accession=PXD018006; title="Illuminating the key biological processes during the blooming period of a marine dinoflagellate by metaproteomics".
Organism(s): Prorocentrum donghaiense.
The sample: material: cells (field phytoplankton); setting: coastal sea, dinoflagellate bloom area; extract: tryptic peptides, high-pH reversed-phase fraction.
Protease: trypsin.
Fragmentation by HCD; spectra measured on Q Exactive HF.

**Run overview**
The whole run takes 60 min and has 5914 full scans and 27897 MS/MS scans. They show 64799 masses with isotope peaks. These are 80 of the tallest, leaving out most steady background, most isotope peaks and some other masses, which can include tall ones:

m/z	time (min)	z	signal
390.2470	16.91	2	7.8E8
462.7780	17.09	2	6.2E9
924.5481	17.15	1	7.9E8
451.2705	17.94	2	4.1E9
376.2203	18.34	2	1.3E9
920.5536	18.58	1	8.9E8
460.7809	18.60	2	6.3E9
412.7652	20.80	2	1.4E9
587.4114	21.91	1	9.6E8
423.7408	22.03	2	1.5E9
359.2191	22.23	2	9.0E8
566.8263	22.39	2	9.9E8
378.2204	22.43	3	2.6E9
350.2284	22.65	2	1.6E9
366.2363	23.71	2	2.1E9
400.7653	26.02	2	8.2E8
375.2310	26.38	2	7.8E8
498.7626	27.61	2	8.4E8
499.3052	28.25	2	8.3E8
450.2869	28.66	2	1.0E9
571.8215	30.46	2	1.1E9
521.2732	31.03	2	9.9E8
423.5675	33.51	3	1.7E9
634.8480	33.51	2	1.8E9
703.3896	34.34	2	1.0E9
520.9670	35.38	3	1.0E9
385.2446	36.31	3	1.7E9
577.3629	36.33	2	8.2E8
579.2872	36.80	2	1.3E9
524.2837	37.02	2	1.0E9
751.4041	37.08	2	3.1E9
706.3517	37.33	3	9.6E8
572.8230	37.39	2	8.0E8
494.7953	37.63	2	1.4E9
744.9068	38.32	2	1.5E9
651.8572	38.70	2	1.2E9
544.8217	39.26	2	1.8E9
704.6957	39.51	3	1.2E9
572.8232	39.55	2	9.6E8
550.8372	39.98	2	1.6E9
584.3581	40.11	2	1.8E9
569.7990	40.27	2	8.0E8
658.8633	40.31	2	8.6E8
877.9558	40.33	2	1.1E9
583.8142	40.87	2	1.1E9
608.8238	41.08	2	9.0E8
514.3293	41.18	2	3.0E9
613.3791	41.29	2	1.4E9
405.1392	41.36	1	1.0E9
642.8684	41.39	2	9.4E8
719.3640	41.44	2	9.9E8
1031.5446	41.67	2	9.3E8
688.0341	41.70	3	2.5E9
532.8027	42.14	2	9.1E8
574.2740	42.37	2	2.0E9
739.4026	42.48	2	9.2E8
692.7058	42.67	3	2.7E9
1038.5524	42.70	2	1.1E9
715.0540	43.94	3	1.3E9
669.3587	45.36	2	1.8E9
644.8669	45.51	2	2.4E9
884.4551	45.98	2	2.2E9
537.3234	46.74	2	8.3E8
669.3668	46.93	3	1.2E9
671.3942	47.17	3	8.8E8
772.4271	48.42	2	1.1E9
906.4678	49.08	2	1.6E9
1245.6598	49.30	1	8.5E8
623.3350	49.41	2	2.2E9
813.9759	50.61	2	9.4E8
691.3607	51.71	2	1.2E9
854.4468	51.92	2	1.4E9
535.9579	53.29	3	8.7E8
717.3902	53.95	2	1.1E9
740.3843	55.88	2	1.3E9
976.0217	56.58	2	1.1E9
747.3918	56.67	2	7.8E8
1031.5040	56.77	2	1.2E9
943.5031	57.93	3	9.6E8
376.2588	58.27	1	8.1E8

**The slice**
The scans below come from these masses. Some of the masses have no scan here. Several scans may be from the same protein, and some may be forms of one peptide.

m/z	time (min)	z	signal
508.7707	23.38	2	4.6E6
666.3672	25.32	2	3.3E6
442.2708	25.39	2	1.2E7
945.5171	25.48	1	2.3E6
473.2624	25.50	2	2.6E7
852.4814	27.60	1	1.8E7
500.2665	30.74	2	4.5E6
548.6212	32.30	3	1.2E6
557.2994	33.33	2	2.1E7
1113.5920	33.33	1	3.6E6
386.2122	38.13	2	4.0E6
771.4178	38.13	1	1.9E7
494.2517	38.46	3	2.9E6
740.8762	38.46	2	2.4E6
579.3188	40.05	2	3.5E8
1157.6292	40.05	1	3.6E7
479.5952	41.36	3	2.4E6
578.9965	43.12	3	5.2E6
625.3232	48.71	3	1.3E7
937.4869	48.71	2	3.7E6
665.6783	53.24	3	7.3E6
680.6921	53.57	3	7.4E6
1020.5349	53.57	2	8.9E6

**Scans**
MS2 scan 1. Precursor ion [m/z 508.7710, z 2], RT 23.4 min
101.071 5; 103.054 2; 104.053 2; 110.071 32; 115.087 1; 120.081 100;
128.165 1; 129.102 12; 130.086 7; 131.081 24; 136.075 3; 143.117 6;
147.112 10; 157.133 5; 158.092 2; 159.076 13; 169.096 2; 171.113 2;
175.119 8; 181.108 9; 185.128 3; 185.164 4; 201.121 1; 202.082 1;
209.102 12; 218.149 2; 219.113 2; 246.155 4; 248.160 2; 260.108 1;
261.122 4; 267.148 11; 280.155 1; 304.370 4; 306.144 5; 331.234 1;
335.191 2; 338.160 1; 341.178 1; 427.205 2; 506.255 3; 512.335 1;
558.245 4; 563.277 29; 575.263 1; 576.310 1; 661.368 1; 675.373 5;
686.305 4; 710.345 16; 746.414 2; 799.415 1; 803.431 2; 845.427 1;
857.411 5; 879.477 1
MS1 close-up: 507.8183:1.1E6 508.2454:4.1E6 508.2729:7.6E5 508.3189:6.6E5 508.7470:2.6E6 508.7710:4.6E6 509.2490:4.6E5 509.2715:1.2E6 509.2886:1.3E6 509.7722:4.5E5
Best hit: HAFAMQIAK
Match confidence: 99%
Labelled peaks: {"120.081": "imm(F)", "110.071": "imm(H)", "129.102": "y1-H2O", "209.102": "b2", "147.112": "y1", "181.108": "a2", "130.086": "y1-NH3", "101.071": "imm(Q)", "157.133": "IA-CO internal", "686.305": "b6", "558.245": "b5", "185.128": "IA internal", "427.205": "b4", "219.113": "AF internal", "218.149": "y2", "104.053": "imm(M)", "331.234": "y3", "338.160": "b3-H2O", "879.477": "y8", "661.368": "y6", "201.121": "y2-NH3", "260.108": "MQ internal"}

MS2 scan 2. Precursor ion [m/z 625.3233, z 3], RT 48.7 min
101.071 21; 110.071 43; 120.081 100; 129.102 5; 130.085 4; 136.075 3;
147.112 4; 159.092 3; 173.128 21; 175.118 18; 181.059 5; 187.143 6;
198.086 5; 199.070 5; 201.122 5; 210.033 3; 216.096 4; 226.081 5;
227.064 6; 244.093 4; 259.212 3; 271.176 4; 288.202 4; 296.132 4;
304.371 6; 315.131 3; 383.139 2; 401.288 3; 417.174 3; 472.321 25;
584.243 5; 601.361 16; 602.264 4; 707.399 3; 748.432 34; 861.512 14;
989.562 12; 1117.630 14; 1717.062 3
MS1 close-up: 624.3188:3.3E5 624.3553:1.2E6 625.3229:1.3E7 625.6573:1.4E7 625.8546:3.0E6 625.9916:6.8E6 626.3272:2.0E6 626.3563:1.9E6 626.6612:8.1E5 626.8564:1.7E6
Best hit: QDAFSAHQQLFEALLR
Match confidence: 99%
Labelled peaks: {"120.081": "imm(F)", "110.071": "imm(H)", "748.432": "y6", "472.321": "y4", "101.071": "a1", "175.118": "y1", "601.361": "y5", "1117.630": "y9", "861.512": "y7", "989.562": "y8", "227.064": "b2-NH3", "226.081": "b2-H2O", "288.202": "y2", "244.093": "b2", "296.132": "SAH internal", "271.176": "y2-NH3", "216.096": "a2", "602.264": "b6-H2O", "315.131": "b3", "401.288": "y3"}

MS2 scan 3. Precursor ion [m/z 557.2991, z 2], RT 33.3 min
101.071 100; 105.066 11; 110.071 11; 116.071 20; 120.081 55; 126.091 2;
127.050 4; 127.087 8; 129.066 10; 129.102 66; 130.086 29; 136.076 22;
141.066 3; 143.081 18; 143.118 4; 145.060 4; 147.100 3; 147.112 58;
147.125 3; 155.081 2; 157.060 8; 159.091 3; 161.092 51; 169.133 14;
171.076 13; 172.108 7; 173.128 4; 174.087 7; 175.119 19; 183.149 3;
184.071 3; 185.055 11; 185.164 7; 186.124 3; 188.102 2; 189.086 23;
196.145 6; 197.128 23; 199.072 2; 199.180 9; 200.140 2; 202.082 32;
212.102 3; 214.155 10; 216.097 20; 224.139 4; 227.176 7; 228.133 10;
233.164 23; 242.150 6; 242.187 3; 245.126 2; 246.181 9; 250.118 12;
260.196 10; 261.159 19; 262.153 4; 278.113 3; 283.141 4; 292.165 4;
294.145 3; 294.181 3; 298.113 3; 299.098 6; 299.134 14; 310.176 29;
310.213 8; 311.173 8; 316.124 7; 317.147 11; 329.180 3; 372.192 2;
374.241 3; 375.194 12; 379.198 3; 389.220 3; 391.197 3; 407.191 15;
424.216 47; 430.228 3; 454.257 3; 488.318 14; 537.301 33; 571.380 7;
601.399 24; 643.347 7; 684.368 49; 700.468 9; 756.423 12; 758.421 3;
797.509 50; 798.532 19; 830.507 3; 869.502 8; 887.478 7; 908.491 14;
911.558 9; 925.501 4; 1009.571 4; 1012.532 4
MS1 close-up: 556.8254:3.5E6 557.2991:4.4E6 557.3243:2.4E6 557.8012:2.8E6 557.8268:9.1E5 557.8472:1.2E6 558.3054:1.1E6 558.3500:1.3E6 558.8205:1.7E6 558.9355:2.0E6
Best hit: TSQLFINYK
Match confidence: 99%
Labelled peaks: {"101.071": "imm(Q)", "129.102": "y1-H2O", "147.112": "y1", "120.081": "imm(F)", "161.092": "a2", "684.368": "y5", "424.216": "y3", "537.301": "y4", "130.086": "y1-NH3", "310.176": "y2", "189.086": "b2", "136.076": "imm(Y)", "407.191": "y3-NH3", "908.491": "y7-NH3", "299.134": "b3-H2O", "171.076": "b2-H2O", "317.147": "b3", "1012.532": "y8", "292.165": "y2-H2O", "925.501": "y7", "389.220": "QLF internal", "329.180": "SQL internal", "391.197": "INY internal", "374.241": "LFI internal", "430.228": "b4"}

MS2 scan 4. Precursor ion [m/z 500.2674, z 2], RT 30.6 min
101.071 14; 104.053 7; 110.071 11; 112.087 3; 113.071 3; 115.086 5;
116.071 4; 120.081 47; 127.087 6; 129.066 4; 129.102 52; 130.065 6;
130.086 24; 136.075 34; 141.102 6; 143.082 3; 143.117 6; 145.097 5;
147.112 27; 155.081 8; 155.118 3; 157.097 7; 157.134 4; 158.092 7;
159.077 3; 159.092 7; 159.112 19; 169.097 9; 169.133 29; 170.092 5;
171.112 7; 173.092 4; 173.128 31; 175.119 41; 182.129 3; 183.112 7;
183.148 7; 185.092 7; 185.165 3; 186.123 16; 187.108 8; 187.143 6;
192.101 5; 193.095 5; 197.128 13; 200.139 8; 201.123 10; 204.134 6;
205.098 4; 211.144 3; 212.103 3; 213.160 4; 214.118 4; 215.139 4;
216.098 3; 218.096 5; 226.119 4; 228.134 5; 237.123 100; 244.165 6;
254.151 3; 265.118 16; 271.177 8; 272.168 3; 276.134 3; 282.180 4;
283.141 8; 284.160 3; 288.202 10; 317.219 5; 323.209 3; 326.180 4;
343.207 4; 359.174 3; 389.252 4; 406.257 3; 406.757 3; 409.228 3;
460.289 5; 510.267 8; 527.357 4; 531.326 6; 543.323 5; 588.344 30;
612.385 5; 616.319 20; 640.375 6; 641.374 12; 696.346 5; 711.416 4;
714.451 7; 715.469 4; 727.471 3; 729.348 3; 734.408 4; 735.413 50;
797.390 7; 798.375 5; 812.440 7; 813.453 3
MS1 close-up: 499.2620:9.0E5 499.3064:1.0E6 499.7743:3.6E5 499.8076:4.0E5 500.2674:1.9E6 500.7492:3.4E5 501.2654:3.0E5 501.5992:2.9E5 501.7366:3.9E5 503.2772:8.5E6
Best hit: TYFGAATLR
Match confidence: 99%
Labelled peaks: {"237.123": "a2", "735.413": "y7", "120.081": "imm(F)", "175.119": "y1", "136.075": "imm(Y)", "588.344": "y6", "265.118": "b2", "288.202": "y2", "271.177": "y2-NH3", "158.092": "y1-NH3", "531.326": "y5", "460.289": "y4", "389.252": "y3", "276.134": "FGA internal", "112.087": "imm(R-NH3)"}

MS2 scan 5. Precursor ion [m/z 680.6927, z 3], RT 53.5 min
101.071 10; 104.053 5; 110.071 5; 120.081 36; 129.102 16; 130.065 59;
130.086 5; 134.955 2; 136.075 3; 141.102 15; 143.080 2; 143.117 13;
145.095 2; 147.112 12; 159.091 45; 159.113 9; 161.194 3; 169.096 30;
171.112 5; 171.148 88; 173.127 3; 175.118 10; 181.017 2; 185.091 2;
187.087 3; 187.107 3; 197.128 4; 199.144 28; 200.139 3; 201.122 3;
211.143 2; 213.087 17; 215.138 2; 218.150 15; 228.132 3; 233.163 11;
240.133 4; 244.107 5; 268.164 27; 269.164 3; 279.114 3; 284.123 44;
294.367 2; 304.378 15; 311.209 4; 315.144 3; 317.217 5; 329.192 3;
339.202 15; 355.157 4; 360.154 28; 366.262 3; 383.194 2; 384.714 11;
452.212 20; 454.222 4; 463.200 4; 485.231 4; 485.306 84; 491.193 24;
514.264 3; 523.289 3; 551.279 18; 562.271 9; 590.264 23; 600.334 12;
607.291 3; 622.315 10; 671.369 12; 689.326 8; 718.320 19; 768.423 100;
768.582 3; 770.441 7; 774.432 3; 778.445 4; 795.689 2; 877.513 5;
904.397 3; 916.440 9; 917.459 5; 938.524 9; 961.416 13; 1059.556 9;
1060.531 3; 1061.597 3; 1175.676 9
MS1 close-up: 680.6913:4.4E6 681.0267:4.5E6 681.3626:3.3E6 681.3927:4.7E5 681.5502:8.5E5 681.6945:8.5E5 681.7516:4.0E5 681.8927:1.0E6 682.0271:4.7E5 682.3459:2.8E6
Best hit: VVPDFMVQWGIPADPAVAK
Match confidence: 99%
Labelled peaks: {"768.423": "y8", "171.148": "a2", "485.306": "y5", "159.091": "imm(W)", "284.123": "PAD internal", "120.081": "imm(F)", "169.096": "PA internal", "199.144": "b2", "360.154": "PDF internal", "268.164": "GIP internal", "491.193": "PDFM internal", "590.264": "PDFMV internal", "452.212": "PADPA internal", "718.320": "PDFMVQ internal", "551.279": "PADPAV internal", "213.087": "PD internal", "129.102": "y1-H2O", "218.150": "y2", "141.102": "PA-CO internal", "339.202": "GIPA internal", "143.117": "GI-CO internal", "147.112": "y1", "671.369": "y7", "600.334": "y6", "384.714": "y8^2", "101.071": "imm(Q)", "159.113": "y3^2", "938.524": "y10", "689.326": "b6", "130.086": "y1-NH3", "171.112": "GI internal", "244.107": "WG internal", "317.217": "y3", "104.053": "imm(M)", "197.128": "VP internal", "355.157": "ADPA internal", "315.144": "QW internal", "200.139": "y2-H2O", "201.122": "y2-NH3", "279.114": "FM internal", "228.132": "VQ internal", "185.091": "PD-CO internal", "211.143": "IP internal", "383.194": "DPAV internal"}

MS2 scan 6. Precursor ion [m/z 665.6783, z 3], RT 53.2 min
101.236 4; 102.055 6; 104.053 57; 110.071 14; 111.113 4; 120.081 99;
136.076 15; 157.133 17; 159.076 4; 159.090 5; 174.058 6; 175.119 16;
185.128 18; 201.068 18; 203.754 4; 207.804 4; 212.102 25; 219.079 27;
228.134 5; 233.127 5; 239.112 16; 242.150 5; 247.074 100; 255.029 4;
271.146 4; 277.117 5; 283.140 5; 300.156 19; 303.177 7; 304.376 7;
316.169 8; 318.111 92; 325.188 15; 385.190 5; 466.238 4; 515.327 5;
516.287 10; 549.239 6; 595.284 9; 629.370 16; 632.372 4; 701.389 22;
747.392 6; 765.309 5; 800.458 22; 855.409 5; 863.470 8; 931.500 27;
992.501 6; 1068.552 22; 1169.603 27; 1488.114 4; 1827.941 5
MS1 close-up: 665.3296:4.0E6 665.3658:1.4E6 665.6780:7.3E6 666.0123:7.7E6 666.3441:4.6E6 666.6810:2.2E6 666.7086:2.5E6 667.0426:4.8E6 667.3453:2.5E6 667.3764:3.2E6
Best hit: MN[Deamidated]AIAPNLTHMVGELVGAR
Match confidence: 90%
Labelled peaks: {"247.074": "b2", "318.111": "b3", "104.053": "imm(M)", "931.500": "y9", "1169.603": "y11", "219.079": "a2", "212.102": "PN internal", "1068.552": "y10", "800.458": "y8", "701.389": "y7", "300.156": "N[Deamidated]AI internal", "185.128": "AI internal", "157.133": "AI-CO internal", "175.119": "y1", "239.112": "TH internal", "325.188": "PNL internal", "110.071": "imm(H)", "303.177": "y3", "747.392": "y14^2", "102.055": "imm(E)", "283.140": "APN internal", "228.134": "NL internal", "515.327": "y5", "466.238": "NLTH internal"}

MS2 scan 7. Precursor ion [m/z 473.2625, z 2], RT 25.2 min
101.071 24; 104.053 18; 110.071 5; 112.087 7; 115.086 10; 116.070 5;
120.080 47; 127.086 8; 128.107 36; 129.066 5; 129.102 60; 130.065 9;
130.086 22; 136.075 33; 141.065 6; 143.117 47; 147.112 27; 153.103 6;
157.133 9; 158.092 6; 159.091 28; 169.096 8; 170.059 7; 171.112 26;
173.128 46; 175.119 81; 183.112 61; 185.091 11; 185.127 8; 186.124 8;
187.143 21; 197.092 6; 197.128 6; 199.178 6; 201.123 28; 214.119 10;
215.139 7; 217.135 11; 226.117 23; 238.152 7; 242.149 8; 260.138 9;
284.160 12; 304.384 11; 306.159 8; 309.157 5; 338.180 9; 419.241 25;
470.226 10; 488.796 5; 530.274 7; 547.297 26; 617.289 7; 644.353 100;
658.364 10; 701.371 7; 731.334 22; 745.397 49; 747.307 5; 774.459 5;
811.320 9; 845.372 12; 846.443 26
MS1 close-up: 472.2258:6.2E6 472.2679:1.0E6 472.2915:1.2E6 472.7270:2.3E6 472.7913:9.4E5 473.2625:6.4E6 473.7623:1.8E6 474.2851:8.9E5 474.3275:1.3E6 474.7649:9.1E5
Best hit: VTTPQLMR
Match confidence: 99%
Labelled peaks: {"644.353": "y5", "175.119": "y1", "183.112": "b2-H2O", "745.397": "y6", "173.128": "a2", "201.123": "b2", "547.297": "y4", "846.443": "y7", "419.241": "y3", "101.071": "imm(Q)", "226.117": "PQ internal", "104.053": "imm(M)", "284.160": "b3-H2O", "242.149": "QL internal", "306.159": "y2", "112.087": "imm(R-NH3)", "530.274": "y4-NH3", "158.092": "y1-NH3"}

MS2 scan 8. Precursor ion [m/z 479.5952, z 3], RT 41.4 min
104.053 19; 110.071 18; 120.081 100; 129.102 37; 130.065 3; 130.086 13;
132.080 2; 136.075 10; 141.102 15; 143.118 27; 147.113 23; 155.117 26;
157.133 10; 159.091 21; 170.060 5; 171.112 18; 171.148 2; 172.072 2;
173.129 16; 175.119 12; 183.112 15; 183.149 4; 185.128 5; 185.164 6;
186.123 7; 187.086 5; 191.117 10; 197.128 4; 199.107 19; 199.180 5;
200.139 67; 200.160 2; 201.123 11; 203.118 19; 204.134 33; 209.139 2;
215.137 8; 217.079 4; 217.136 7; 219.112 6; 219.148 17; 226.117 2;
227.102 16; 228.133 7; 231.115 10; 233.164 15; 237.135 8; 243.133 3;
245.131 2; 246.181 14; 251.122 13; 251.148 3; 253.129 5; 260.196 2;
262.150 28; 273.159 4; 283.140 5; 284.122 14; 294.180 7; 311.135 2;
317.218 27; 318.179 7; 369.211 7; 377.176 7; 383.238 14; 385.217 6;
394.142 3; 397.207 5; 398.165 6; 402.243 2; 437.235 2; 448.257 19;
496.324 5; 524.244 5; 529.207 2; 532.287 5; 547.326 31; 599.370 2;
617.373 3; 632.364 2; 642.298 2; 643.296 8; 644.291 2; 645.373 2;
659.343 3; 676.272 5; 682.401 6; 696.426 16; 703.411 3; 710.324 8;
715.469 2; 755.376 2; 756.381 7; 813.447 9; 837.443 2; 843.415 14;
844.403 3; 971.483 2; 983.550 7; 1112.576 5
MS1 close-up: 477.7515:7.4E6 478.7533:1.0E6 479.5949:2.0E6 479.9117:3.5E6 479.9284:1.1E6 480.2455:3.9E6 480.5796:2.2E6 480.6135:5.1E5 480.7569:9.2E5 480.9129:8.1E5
Best hit: NIPEGIMWIHVK
Match confidence: 99%
Labelled peaks: {"200.139": "a2", "129.102": "y1-H2O", "147.113": "y1", "159.091": "imm(W)", "104.053": "imm(M)", "110.071": "imm(H)", "383.238": "y3", "284.122": "PEG internal", "246.181": "y2", "130.086": "y1-NH3", "813.447": "y6", "983.550": "y8", "228.133": "b2", "682.401": "y5", "397.207": "IPEG internal", "1112.576": "y9", "496.324": "y4", "755.376": "b7"}

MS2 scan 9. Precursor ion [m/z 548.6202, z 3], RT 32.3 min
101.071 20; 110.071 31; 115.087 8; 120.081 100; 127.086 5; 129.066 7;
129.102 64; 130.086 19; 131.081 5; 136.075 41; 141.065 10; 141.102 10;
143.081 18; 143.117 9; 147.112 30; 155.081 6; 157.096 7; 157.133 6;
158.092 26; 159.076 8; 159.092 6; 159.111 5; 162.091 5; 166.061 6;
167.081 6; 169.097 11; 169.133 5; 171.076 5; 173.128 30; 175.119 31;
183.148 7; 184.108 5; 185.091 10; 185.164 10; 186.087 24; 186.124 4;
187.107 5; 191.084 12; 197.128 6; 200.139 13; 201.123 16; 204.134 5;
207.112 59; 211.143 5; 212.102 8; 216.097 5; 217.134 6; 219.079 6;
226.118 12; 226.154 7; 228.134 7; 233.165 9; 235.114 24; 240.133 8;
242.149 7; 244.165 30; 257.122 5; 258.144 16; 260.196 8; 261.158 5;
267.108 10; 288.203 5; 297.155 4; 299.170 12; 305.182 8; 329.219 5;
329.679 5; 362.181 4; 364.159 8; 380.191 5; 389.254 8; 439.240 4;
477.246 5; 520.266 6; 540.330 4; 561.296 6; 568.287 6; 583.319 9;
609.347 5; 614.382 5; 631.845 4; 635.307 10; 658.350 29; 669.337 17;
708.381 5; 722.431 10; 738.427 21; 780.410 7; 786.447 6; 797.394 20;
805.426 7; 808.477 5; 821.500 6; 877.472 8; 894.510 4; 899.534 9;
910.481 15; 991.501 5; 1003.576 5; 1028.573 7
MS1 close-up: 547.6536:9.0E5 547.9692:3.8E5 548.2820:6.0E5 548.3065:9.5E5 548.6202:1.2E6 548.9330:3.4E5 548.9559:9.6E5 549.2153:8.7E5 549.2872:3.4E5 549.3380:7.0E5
Best hit: SFFPHELKPGDTIR
Match confidence: 99%
Labelled peaks: {"120.081": "imm(F)", "207.112": "a2", "175.119": "y1", "110.071": "imm(H)", "658.350": "y6", "158.092": "y1-NH3", "583.319": "y10^2", "899.534": "y8", "389.254": "y3", "364.159": "PHE internal", "1028.573": "y9", "561.296": "y5", "786.447": "y7", "477.246": "PHEL internal", "288.203": "y2", "380.191": "HEL internal", "329.679": "y6^2", "631.845": "y11^2", "362.181": "HEL-H2O internal", "186.124": "y3-H2O^2"}

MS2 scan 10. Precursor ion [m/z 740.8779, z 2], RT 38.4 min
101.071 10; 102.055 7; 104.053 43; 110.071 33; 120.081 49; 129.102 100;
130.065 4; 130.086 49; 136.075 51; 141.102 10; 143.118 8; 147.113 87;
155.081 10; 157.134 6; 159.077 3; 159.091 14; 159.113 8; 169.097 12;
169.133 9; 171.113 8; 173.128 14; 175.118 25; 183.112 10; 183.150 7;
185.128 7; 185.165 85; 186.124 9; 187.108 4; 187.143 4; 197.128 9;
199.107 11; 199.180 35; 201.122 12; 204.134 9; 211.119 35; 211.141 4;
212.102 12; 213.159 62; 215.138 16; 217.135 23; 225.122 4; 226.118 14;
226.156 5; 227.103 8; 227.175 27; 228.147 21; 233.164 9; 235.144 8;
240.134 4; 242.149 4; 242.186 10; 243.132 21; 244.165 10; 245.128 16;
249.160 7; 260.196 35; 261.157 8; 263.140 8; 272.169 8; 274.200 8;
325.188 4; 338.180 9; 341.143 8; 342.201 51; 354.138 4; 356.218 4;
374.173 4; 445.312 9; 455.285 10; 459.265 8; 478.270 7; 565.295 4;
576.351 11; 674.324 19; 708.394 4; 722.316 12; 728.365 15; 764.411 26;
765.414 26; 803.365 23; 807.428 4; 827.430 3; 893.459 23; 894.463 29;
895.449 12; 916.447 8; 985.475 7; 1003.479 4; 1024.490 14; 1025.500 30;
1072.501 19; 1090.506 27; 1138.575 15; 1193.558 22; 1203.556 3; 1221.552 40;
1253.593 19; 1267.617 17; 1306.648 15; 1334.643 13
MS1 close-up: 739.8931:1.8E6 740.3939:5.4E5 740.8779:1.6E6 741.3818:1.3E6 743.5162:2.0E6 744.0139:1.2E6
Best hit: ARPFSDELSSMIK
Match confidence: 99%
Labelled peaks: {"129.102": "y1-H2O", "147.113": "y1", "120.081": "imm(F)", "130.086": "y1-NH3", "104.053": "imm(M)", "1221.552": "b11", "260.196": "y2", "211.119": "b2-NH3", "1090.506": "b10", "803.365": "b7", "1193.558": "a11", "228.147": "b2", "1253.593": "y11", "674.324": "b6", "1072.501": "b10-H2O", "1306.648": "a12", "1334.643": "b12", "242.186": "y2-H2O", "916.447": "b8", "985.475": "b9-H2O", "478.270": "y4", "102.055": "imm(E)", "807.428": "y7", "565.295": "y5", "1003.479": "b9", "1203.556": "b11-H2O"}

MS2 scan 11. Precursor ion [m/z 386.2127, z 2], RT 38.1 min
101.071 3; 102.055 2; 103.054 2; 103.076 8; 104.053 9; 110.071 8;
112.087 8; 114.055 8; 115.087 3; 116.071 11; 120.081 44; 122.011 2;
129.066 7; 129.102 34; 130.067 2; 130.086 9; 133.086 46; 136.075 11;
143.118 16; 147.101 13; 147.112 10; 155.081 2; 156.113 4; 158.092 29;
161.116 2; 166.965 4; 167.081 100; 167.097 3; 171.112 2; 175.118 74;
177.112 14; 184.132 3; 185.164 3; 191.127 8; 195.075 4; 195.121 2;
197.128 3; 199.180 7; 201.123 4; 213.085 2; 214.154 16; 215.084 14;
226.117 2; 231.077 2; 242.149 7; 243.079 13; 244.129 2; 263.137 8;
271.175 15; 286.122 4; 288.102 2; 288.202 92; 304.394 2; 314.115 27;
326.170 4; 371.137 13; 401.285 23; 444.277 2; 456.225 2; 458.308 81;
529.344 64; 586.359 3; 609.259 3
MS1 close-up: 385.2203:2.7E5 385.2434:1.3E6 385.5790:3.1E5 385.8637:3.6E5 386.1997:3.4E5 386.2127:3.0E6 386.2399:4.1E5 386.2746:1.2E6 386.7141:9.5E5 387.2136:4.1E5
Best hit: [Gln->pyro-Glu]-QMAGILR
Match confidence: 98%
Labelled peaks: {"288.202": "y2", "458.308": "y4", "175.118": "y1", "529.344": "y5", "158.092": "y1-NH3", "314.115": "b3", "401.285": "y3", "143.118": "GI-CO internal", "271.175": "y2-NH3", "215.084": "a2", "371.137": "b4", "243.079": "b2", "104.053": "imm(M)", "112.087": "imm(R-NH3)", "129.066": "AG internal", "242.149": "AGI internal", "286.122": "a3", "101.071": "imm(Q)", "171.112": "GI internal", "130.067": "AG internal iso1"}

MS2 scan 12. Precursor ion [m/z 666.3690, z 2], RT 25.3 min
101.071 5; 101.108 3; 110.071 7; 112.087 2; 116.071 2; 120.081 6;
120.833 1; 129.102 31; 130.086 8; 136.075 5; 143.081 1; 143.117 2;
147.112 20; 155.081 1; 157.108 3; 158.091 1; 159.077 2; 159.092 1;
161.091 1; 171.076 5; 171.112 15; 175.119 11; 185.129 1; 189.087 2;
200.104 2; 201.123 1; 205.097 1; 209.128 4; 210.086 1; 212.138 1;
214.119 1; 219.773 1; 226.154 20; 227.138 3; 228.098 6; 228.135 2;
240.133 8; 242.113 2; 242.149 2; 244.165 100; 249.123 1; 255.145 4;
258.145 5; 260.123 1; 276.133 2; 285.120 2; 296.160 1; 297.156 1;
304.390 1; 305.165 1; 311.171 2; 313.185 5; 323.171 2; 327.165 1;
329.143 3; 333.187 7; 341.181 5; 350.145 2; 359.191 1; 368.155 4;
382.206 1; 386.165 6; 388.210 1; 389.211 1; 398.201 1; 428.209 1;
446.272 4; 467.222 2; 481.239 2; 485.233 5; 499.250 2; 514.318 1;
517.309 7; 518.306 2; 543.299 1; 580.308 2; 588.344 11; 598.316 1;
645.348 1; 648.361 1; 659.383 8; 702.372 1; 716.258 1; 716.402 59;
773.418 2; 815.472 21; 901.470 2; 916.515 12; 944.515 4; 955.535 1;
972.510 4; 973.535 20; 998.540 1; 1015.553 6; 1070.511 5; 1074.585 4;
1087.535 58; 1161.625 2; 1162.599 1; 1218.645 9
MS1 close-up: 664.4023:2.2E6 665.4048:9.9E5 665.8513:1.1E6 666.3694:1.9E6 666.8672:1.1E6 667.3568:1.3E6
Best hit: IGSTGTVGAAALGTR
Match confidence: 99%
Labelled peaks: {"716.402": "y8", "815.472": "y9", "973.535": "y11", "171.112": "b2", "916.515": "y10", "175.119": "y1", "588.344": "y6", "1218.645": "y14", "240.133": "b3-H2O", "659.383": "y7", "333.187": "y3", "517.309": "y5", "341.181": "b4-H2O", "313.185": "AALG internal", "258.145": "b3", "1074.585": "y12", "446.272": "y4", "157.108": "y1-H2O", "499.250": "b6-H2O", "228.135": "VGA internal", "242.149": "ALG internal", "143.117": "a2", "242.113": "TGT-H2O internal", "200.104": "GAA internal", "112.087": "imm(R-NH3)", "1161.625": "y13", "214.119": "AAA internal", "158.091": "y1-NH3", "598.316": "b7-H2O", "955.535": "y11-H2O", "260.123": "TGT internal", "359.191": "b4", "398.201": "b5-H2O"}

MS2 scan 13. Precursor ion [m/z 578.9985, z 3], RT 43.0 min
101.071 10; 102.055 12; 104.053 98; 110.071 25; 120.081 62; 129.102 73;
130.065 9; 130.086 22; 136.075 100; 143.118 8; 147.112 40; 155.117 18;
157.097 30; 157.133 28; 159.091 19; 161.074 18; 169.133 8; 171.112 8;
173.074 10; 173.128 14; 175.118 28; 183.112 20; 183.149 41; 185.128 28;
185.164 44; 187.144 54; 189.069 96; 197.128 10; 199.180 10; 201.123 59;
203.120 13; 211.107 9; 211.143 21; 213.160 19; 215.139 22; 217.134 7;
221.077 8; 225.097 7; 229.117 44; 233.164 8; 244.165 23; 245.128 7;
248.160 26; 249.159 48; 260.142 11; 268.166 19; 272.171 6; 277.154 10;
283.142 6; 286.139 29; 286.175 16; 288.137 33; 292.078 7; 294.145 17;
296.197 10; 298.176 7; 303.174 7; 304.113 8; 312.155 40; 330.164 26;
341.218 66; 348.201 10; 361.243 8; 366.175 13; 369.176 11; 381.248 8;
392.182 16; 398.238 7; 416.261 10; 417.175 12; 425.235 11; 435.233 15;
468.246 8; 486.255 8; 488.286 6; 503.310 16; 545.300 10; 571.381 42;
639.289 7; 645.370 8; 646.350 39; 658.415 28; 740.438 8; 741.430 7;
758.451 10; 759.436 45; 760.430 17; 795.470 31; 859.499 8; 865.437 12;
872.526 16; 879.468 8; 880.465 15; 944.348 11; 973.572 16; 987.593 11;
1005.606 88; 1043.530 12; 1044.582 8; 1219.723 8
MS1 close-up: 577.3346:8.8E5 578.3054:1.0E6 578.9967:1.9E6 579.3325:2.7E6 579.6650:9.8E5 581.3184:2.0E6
Best hit: MGVEVTIPIHSPLLTK
Match confidence: 99%
Labelled peaks: {"104.053": "imm(M)", "189.069": "b2", "1005.606": "y9", "129.102": "y1-H2O", "571.381": "y5", "147.112": "y1", "312.155": "EVT-H2O internal", "288.137": "b3", "795.470": "y7", "286.139": "GVE internal", "658.415": "y6", "330.164": "EVT internal", "248.160": "y2", "110.071": "imm(H)", "130.086": "y1-NH3", "161.074": "a2", "503.310": "y9^2", "435.233": "PIHS internal", "417.175": "b4", "102.055": "imm(E)", "260.142": "a3", "987.593": "y9-H2O", "348.201": "PIH internal", "361.243": "y3", "645.370": "PIHSPL internal", "298.176": "SPL internal", "398.238": "y7^2"}

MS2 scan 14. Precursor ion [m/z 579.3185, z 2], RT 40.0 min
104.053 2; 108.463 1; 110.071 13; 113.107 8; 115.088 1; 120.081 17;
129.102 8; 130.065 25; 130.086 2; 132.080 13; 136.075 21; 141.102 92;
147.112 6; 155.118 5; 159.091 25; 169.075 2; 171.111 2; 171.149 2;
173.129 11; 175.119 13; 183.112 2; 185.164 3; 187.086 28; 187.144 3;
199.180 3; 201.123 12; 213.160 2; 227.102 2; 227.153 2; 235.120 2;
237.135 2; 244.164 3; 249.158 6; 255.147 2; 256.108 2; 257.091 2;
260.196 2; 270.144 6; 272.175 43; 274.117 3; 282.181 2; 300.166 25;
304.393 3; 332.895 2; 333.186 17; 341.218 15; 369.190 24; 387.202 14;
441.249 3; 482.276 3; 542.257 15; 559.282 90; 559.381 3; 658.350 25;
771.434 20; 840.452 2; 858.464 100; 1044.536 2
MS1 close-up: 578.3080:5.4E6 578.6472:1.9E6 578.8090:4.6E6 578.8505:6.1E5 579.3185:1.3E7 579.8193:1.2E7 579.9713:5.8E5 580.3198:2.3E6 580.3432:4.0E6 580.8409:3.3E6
Best hit: LWSLVPEGTR
Match confidence: 99%
Labelled peaks: {"858.464": "y8", "559.282": "y5", "272.175": "a2", "300.166": "b2", "658.350": "y6", "159.091": "imm(W)", "369.190": "b3-H2O", "771.434": "y7", "333.186": "y3", "542.257": "y5-NH3", "387.202": "b3", "175.119": "y1", "201.123": "SL internal", "173.129": "SL-CO internal", "482.276": "b4-H2O", "185.164": "LV-CO internal", "274.117": "WS internal", "256.108": "WS-H2O internal", "1044.536": "y9", "183.112": "SL-H2O internal", "213.160": "LV internal", "840.452": "y8-H2O", "227.102": "PE internal"}

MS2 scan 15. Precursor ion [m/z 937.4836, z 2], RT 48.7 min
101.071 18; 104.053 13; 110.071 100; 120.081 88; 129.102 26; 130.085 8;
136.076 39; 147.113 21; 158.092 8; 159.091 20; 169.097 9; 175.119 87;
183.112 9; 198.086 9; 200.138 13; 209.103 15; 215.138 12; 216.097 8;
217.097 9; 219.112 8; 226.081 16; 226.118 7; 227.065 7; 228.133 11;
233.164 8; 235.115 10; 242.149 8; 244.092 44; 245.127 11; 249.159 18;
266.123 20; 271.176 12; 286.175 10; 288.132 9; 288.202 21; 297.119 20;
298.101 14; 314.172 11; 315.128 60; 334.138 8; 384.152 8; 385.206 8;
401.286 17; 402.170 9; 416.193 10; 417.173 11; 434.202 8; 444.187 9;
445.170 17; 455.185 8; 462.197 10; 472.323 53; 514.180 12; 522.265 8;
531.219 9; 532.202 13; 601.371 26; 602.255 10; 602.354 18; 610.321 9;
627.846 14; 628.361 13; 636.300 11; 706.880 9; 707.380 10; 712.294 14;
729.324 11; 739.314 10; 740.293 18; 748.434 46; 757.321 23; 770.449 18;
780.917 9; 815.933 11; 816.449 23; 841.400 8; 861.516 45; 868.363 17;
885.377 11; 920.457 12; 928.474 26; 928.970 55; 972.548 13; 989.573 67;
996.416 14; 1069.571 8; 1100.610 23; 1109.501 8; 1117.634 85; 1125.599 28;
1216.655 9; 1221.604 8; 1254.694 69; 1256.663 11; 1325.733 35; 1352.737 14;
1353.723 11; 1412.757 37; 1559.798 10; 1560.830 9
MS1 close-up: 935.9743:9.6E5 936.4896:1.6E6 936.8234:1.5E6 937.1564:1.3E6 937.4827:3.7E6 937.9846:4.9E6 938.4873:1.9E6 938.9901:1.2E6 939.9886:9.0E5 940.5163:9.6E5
Same neutral mass as scan 2, at another charge and at about the same time. The peaks in common include scan 2's y2, y3, y4, y5, y6, y7, y8 and y9.
Best hit: QDAFSAHQQLFEALLR
Match confidence: 99%
Labelled peaks: {"110.071": "imm(H)", "120.081": "imm(F)", "175.119": "y1", "1117.634": "y9", "1254.694": "y10", "989.573": "y8", "315.128": "b3", "928.970": "p-NH3^2", "472.323": "y4", "748.434": "y6", "861.516": "y7", "244.092": "b2", "1412.757": "y12", "1325.733": "y11", "601.371": "y5", "928.474": "p-H2O^2", "757.321": "b7", "1100.610": "y9-NH3", "288.202": "y2", "297.119": "b3-H2O", "266.123": "HQ internal", "740.293": "b7-NH3", "101.071": "a1", "401.286": "y3", "445.170": "b4-NH3", "868.363": "b8-NH3", "226.081": "b2-H2O", "209.103": "AH internal", "996.416": "b9-NH3", "627.846": "y10^2", "298.101": "b3-NH3", "532.202": "b5-NH3", "972.548": "y8-NH3", "271.176": "y2-NH3", "314.172": "EAL internal", "729.324": "a7", "885.377": "b8", "815.933": "y14^2", "739.314": "b7-H2O", "707.380": "y12^2 iso1", "462.197": "b4", "602.255": "b6-H2O", "706.880": "y12^2", "531.219": "b5-H2O", "444.187": "b4-H2O", "242.149": "QL internal", "334.138": "DAF internal", "1109.501": "b10-NH3", "219.112": "AF internal", "158.092": "y1-NH3", "434.202": "a4", "216.097": "a2", "227.065": "b2-NH3"}

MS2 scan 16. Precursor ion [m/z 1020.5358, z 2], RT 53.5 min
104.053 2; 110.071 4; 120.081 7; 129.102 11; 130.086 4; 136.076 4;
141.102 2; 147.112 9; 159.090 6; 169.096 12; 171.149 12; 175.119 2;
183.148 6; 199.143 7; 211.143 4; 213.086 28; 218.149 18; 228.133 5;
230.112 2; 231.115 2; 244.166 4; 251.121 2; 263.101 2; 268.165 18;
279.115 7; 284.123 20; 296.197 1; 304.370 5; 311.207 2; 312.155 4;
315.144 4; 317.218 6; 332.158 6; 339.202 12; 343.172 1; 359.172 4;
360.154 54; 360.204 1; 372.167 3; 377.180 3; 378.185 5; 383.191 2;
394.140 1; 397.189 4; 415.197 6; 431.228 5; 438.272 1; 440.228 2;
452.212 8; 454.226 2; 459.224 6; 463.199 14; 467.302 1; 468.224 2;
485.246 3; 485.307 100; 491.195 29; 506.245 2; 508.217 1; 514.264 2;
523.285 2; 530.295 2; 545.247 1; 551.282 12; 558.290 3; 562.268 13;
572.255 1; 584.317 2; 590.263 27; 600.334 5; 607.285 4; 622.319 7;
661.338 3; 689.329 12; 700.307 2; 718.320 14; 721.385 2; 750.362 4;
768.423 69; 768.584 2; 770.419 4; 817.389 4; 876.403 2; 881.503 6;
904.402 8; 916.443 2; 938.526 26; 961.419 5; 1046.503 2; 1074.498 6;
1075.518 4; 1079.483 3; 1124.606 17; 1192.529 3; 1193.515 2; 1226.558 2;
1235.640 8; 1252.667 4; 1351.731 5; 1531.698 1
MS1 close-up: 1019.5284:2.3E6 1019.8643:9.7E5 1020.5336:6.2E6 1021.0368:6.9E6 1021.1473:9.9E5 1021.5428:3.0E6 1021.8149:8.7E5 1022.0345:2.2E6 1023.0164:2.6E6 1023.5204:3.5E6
The same neutral mass as scan 5, in a different charge state and at about the same time. Recurring here: scan 5's b6, y1, y2, y3, y5, y6, y8 and y10.
Best hit: VVPDFMVQWGIPADPAVAK
Match confidence: 99%
Labelled peaks: {"485.307": "y5", "768.423": "y8", "360.154": "PDF internal", "491.195": "PDFM internal", "213.086": "PD internal", "590.263": "PDFMV internal", "938.526": "y10", "284.123": "PAD internal", "268.165": "GIP internal", "218.149": "y2", "1124.606": "y11", "718.320": "PDFMVQ internal", "171.149": "a2", "339.202": "GIPA internal", "551.282": "PADPAV internal", "689.329": "b6", "169.096": "PA internal", "129.102": "y1-H2O", "147.112": "y1", "452.212": "PADPA internal", "1235.640": "y12-NH3", "120.081": "imm(F)", "199.143": "b2", "279.115": "FM internal", "881.503": "y9", "159.090": "imm(W)", "183.148": "IP-CO internal", "317.218": "y3", "459.224": "VPDF internal", "228.133": "VQ internal", "378.185": "FMV internal", "600.334": "y6", "1351.731": "y13", "1252.667": "y12", "130.086": "y1-NH3", "211.143": "IP internal", "359.172": "MVQ internal", "312.155": "VPD internal", "315.144": "QW internal", "372.167": "QWG internal", "485.246": "QWGI internal", "558.290": "b5", "661.338": "a6", "383.191": "DPAV internal", "506.245": "FMVQ internal", "231.115": "MV internal", "251.121": "FM-CO internal", "104.053": "imm(M)", "530.295": "a5", "263.101": "DF internal", "141.102": "PA-CO internal", "394.140": "DFM internal", "296.197": "b3"}

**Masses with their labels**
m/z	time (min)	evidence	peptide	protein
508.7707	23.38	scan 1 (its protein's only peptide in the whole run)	HAFAMQIAK	RanBP2-type domain-containing protein (A0ABN9T866) (rests on one peptide)
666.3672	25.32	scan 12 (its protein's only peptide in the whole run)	IGSTGTVGAAALGTR	Cytosolic Fe-S cluster assembly factor NARFL (A0ABN9VBZ2) (rests on one peptide)
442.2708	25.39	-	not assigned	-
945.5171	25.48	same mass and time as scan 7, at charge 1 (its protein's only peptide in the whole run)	VTTPQLMR	Calmodulin (A0ABN9VKB1) (rests on one peptide)
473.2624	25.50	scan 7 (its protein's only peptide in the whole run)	VTTPQLMR	Calmodulin (A0ABN9VKB1) (rests on one peptide)
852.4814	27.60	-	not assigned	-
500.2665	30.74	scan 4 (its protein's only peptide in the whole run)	TYFGAATLR	BTB domain-containing protein (A0ABN9RA11) (rests on one peptide)
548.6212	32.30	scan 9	SFFPHELKPGDTIR	50S ribosomal protein L19, chloroplastic (A0ABN9RSR1)
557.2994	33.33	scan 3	TSQLFINYK	Peptidyl-prolyl cis-trans isomerase (A0ABN9PDW6)
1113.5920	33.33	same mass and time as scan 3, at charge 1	TSQLFINYK	Peptidyl-prolyl cis-trans isomerase (A0ABN9PDW6)
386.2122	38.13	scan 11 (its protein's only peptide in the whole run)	[Gln->pyro-Glu]-QMAGILR	Mitochondrial-processing peptidase subunit beta (A0ABN9T019) (rests on one peptide)
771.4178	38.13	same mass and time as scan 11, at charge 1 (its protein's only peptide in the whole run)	[Gln->pyro-Glu]-QMAGILR	Mitochondrial-processing peptidase subunit beta (A0ABN9T019) (rests on one peptide)
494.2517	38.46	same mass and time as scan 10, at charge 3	ARPFSDELSSMIK	F-ATPase gamma subunit (A0ABN9S2D6)
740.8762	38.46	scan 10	ARPFSDELSSMIK	F-ATPase gamma subunit (A0ABN9S2D6)
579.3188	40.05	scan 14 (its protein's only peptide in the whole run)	LWSLVPEGTR	Large ribosomal subunit protein uL15/eL18 domain-containing protein (A0ABN9SAV6) (rests on one peptide)
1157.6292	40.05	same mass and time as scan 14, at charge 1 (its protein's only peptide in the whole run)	LWSLVPEGTR	Large ribosomal subunit protein uL15/eL18 domain-containing protein (A0ABN9SAV6) (rests on one peptide)
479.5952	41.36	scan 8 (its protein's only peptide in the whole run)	NIPEGIMWIHVK	RSE1/DDB1/CPSF1 C-terminal domain-containing protein (A0ABN9TX75) (rests on one peptide)
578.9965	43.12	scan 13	MGVEVTIPIHSPLLTK	50S ribosomal protein L19, chloroplastic (A0ABN9RSR1)
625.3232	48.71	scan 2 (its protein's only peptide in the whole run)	QDAFSAHQQLFEALLR	SAM domain-containing protein (A0ABN9XA98) (rests on one peptide)
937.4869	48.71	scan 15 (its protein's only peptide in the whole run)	QDAFSAHQQLFEALLR	SAM domain-containing protein (A0ABN9XA98) (rests on one peptide)
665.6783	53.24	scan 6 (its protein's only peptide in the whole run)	MN[Deamidated]AIAPNLTHMVGELVGAR	Nop domain-containing protein (A0ABN9WY98) (rests on one peptide)
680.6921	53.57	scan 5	VVPDFMVQWGIPADPAVAK	Peptidyl-prolyl cis-trans isomerase (A0ABN9PDW6)
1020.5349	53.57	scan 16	VVPDFMVQWGIPADPAVAK	Peptidyl-prolyl cis-trans isomerase (A0ABN9PDW6)

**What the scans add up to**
- Scans 3, 5 and 16: 2 peptides of Peptidyl-prolyl cis-trans isomerase (PCOR1329_LOCUS2125, A0ABN9PDW6, Prorocentrum cordatum). These scans cover residues 141-159 and 192-200 of its 272 residues.
- Scans 9 and 13: 2 peptides of 50S ribosomal protein L19, chloroplastic (PCOR1329_LOCUS23099, A0ABN9RSR1, Prorocentrum cordatum). These scans cover residues 477-490 and 551-566 of its 691 residues.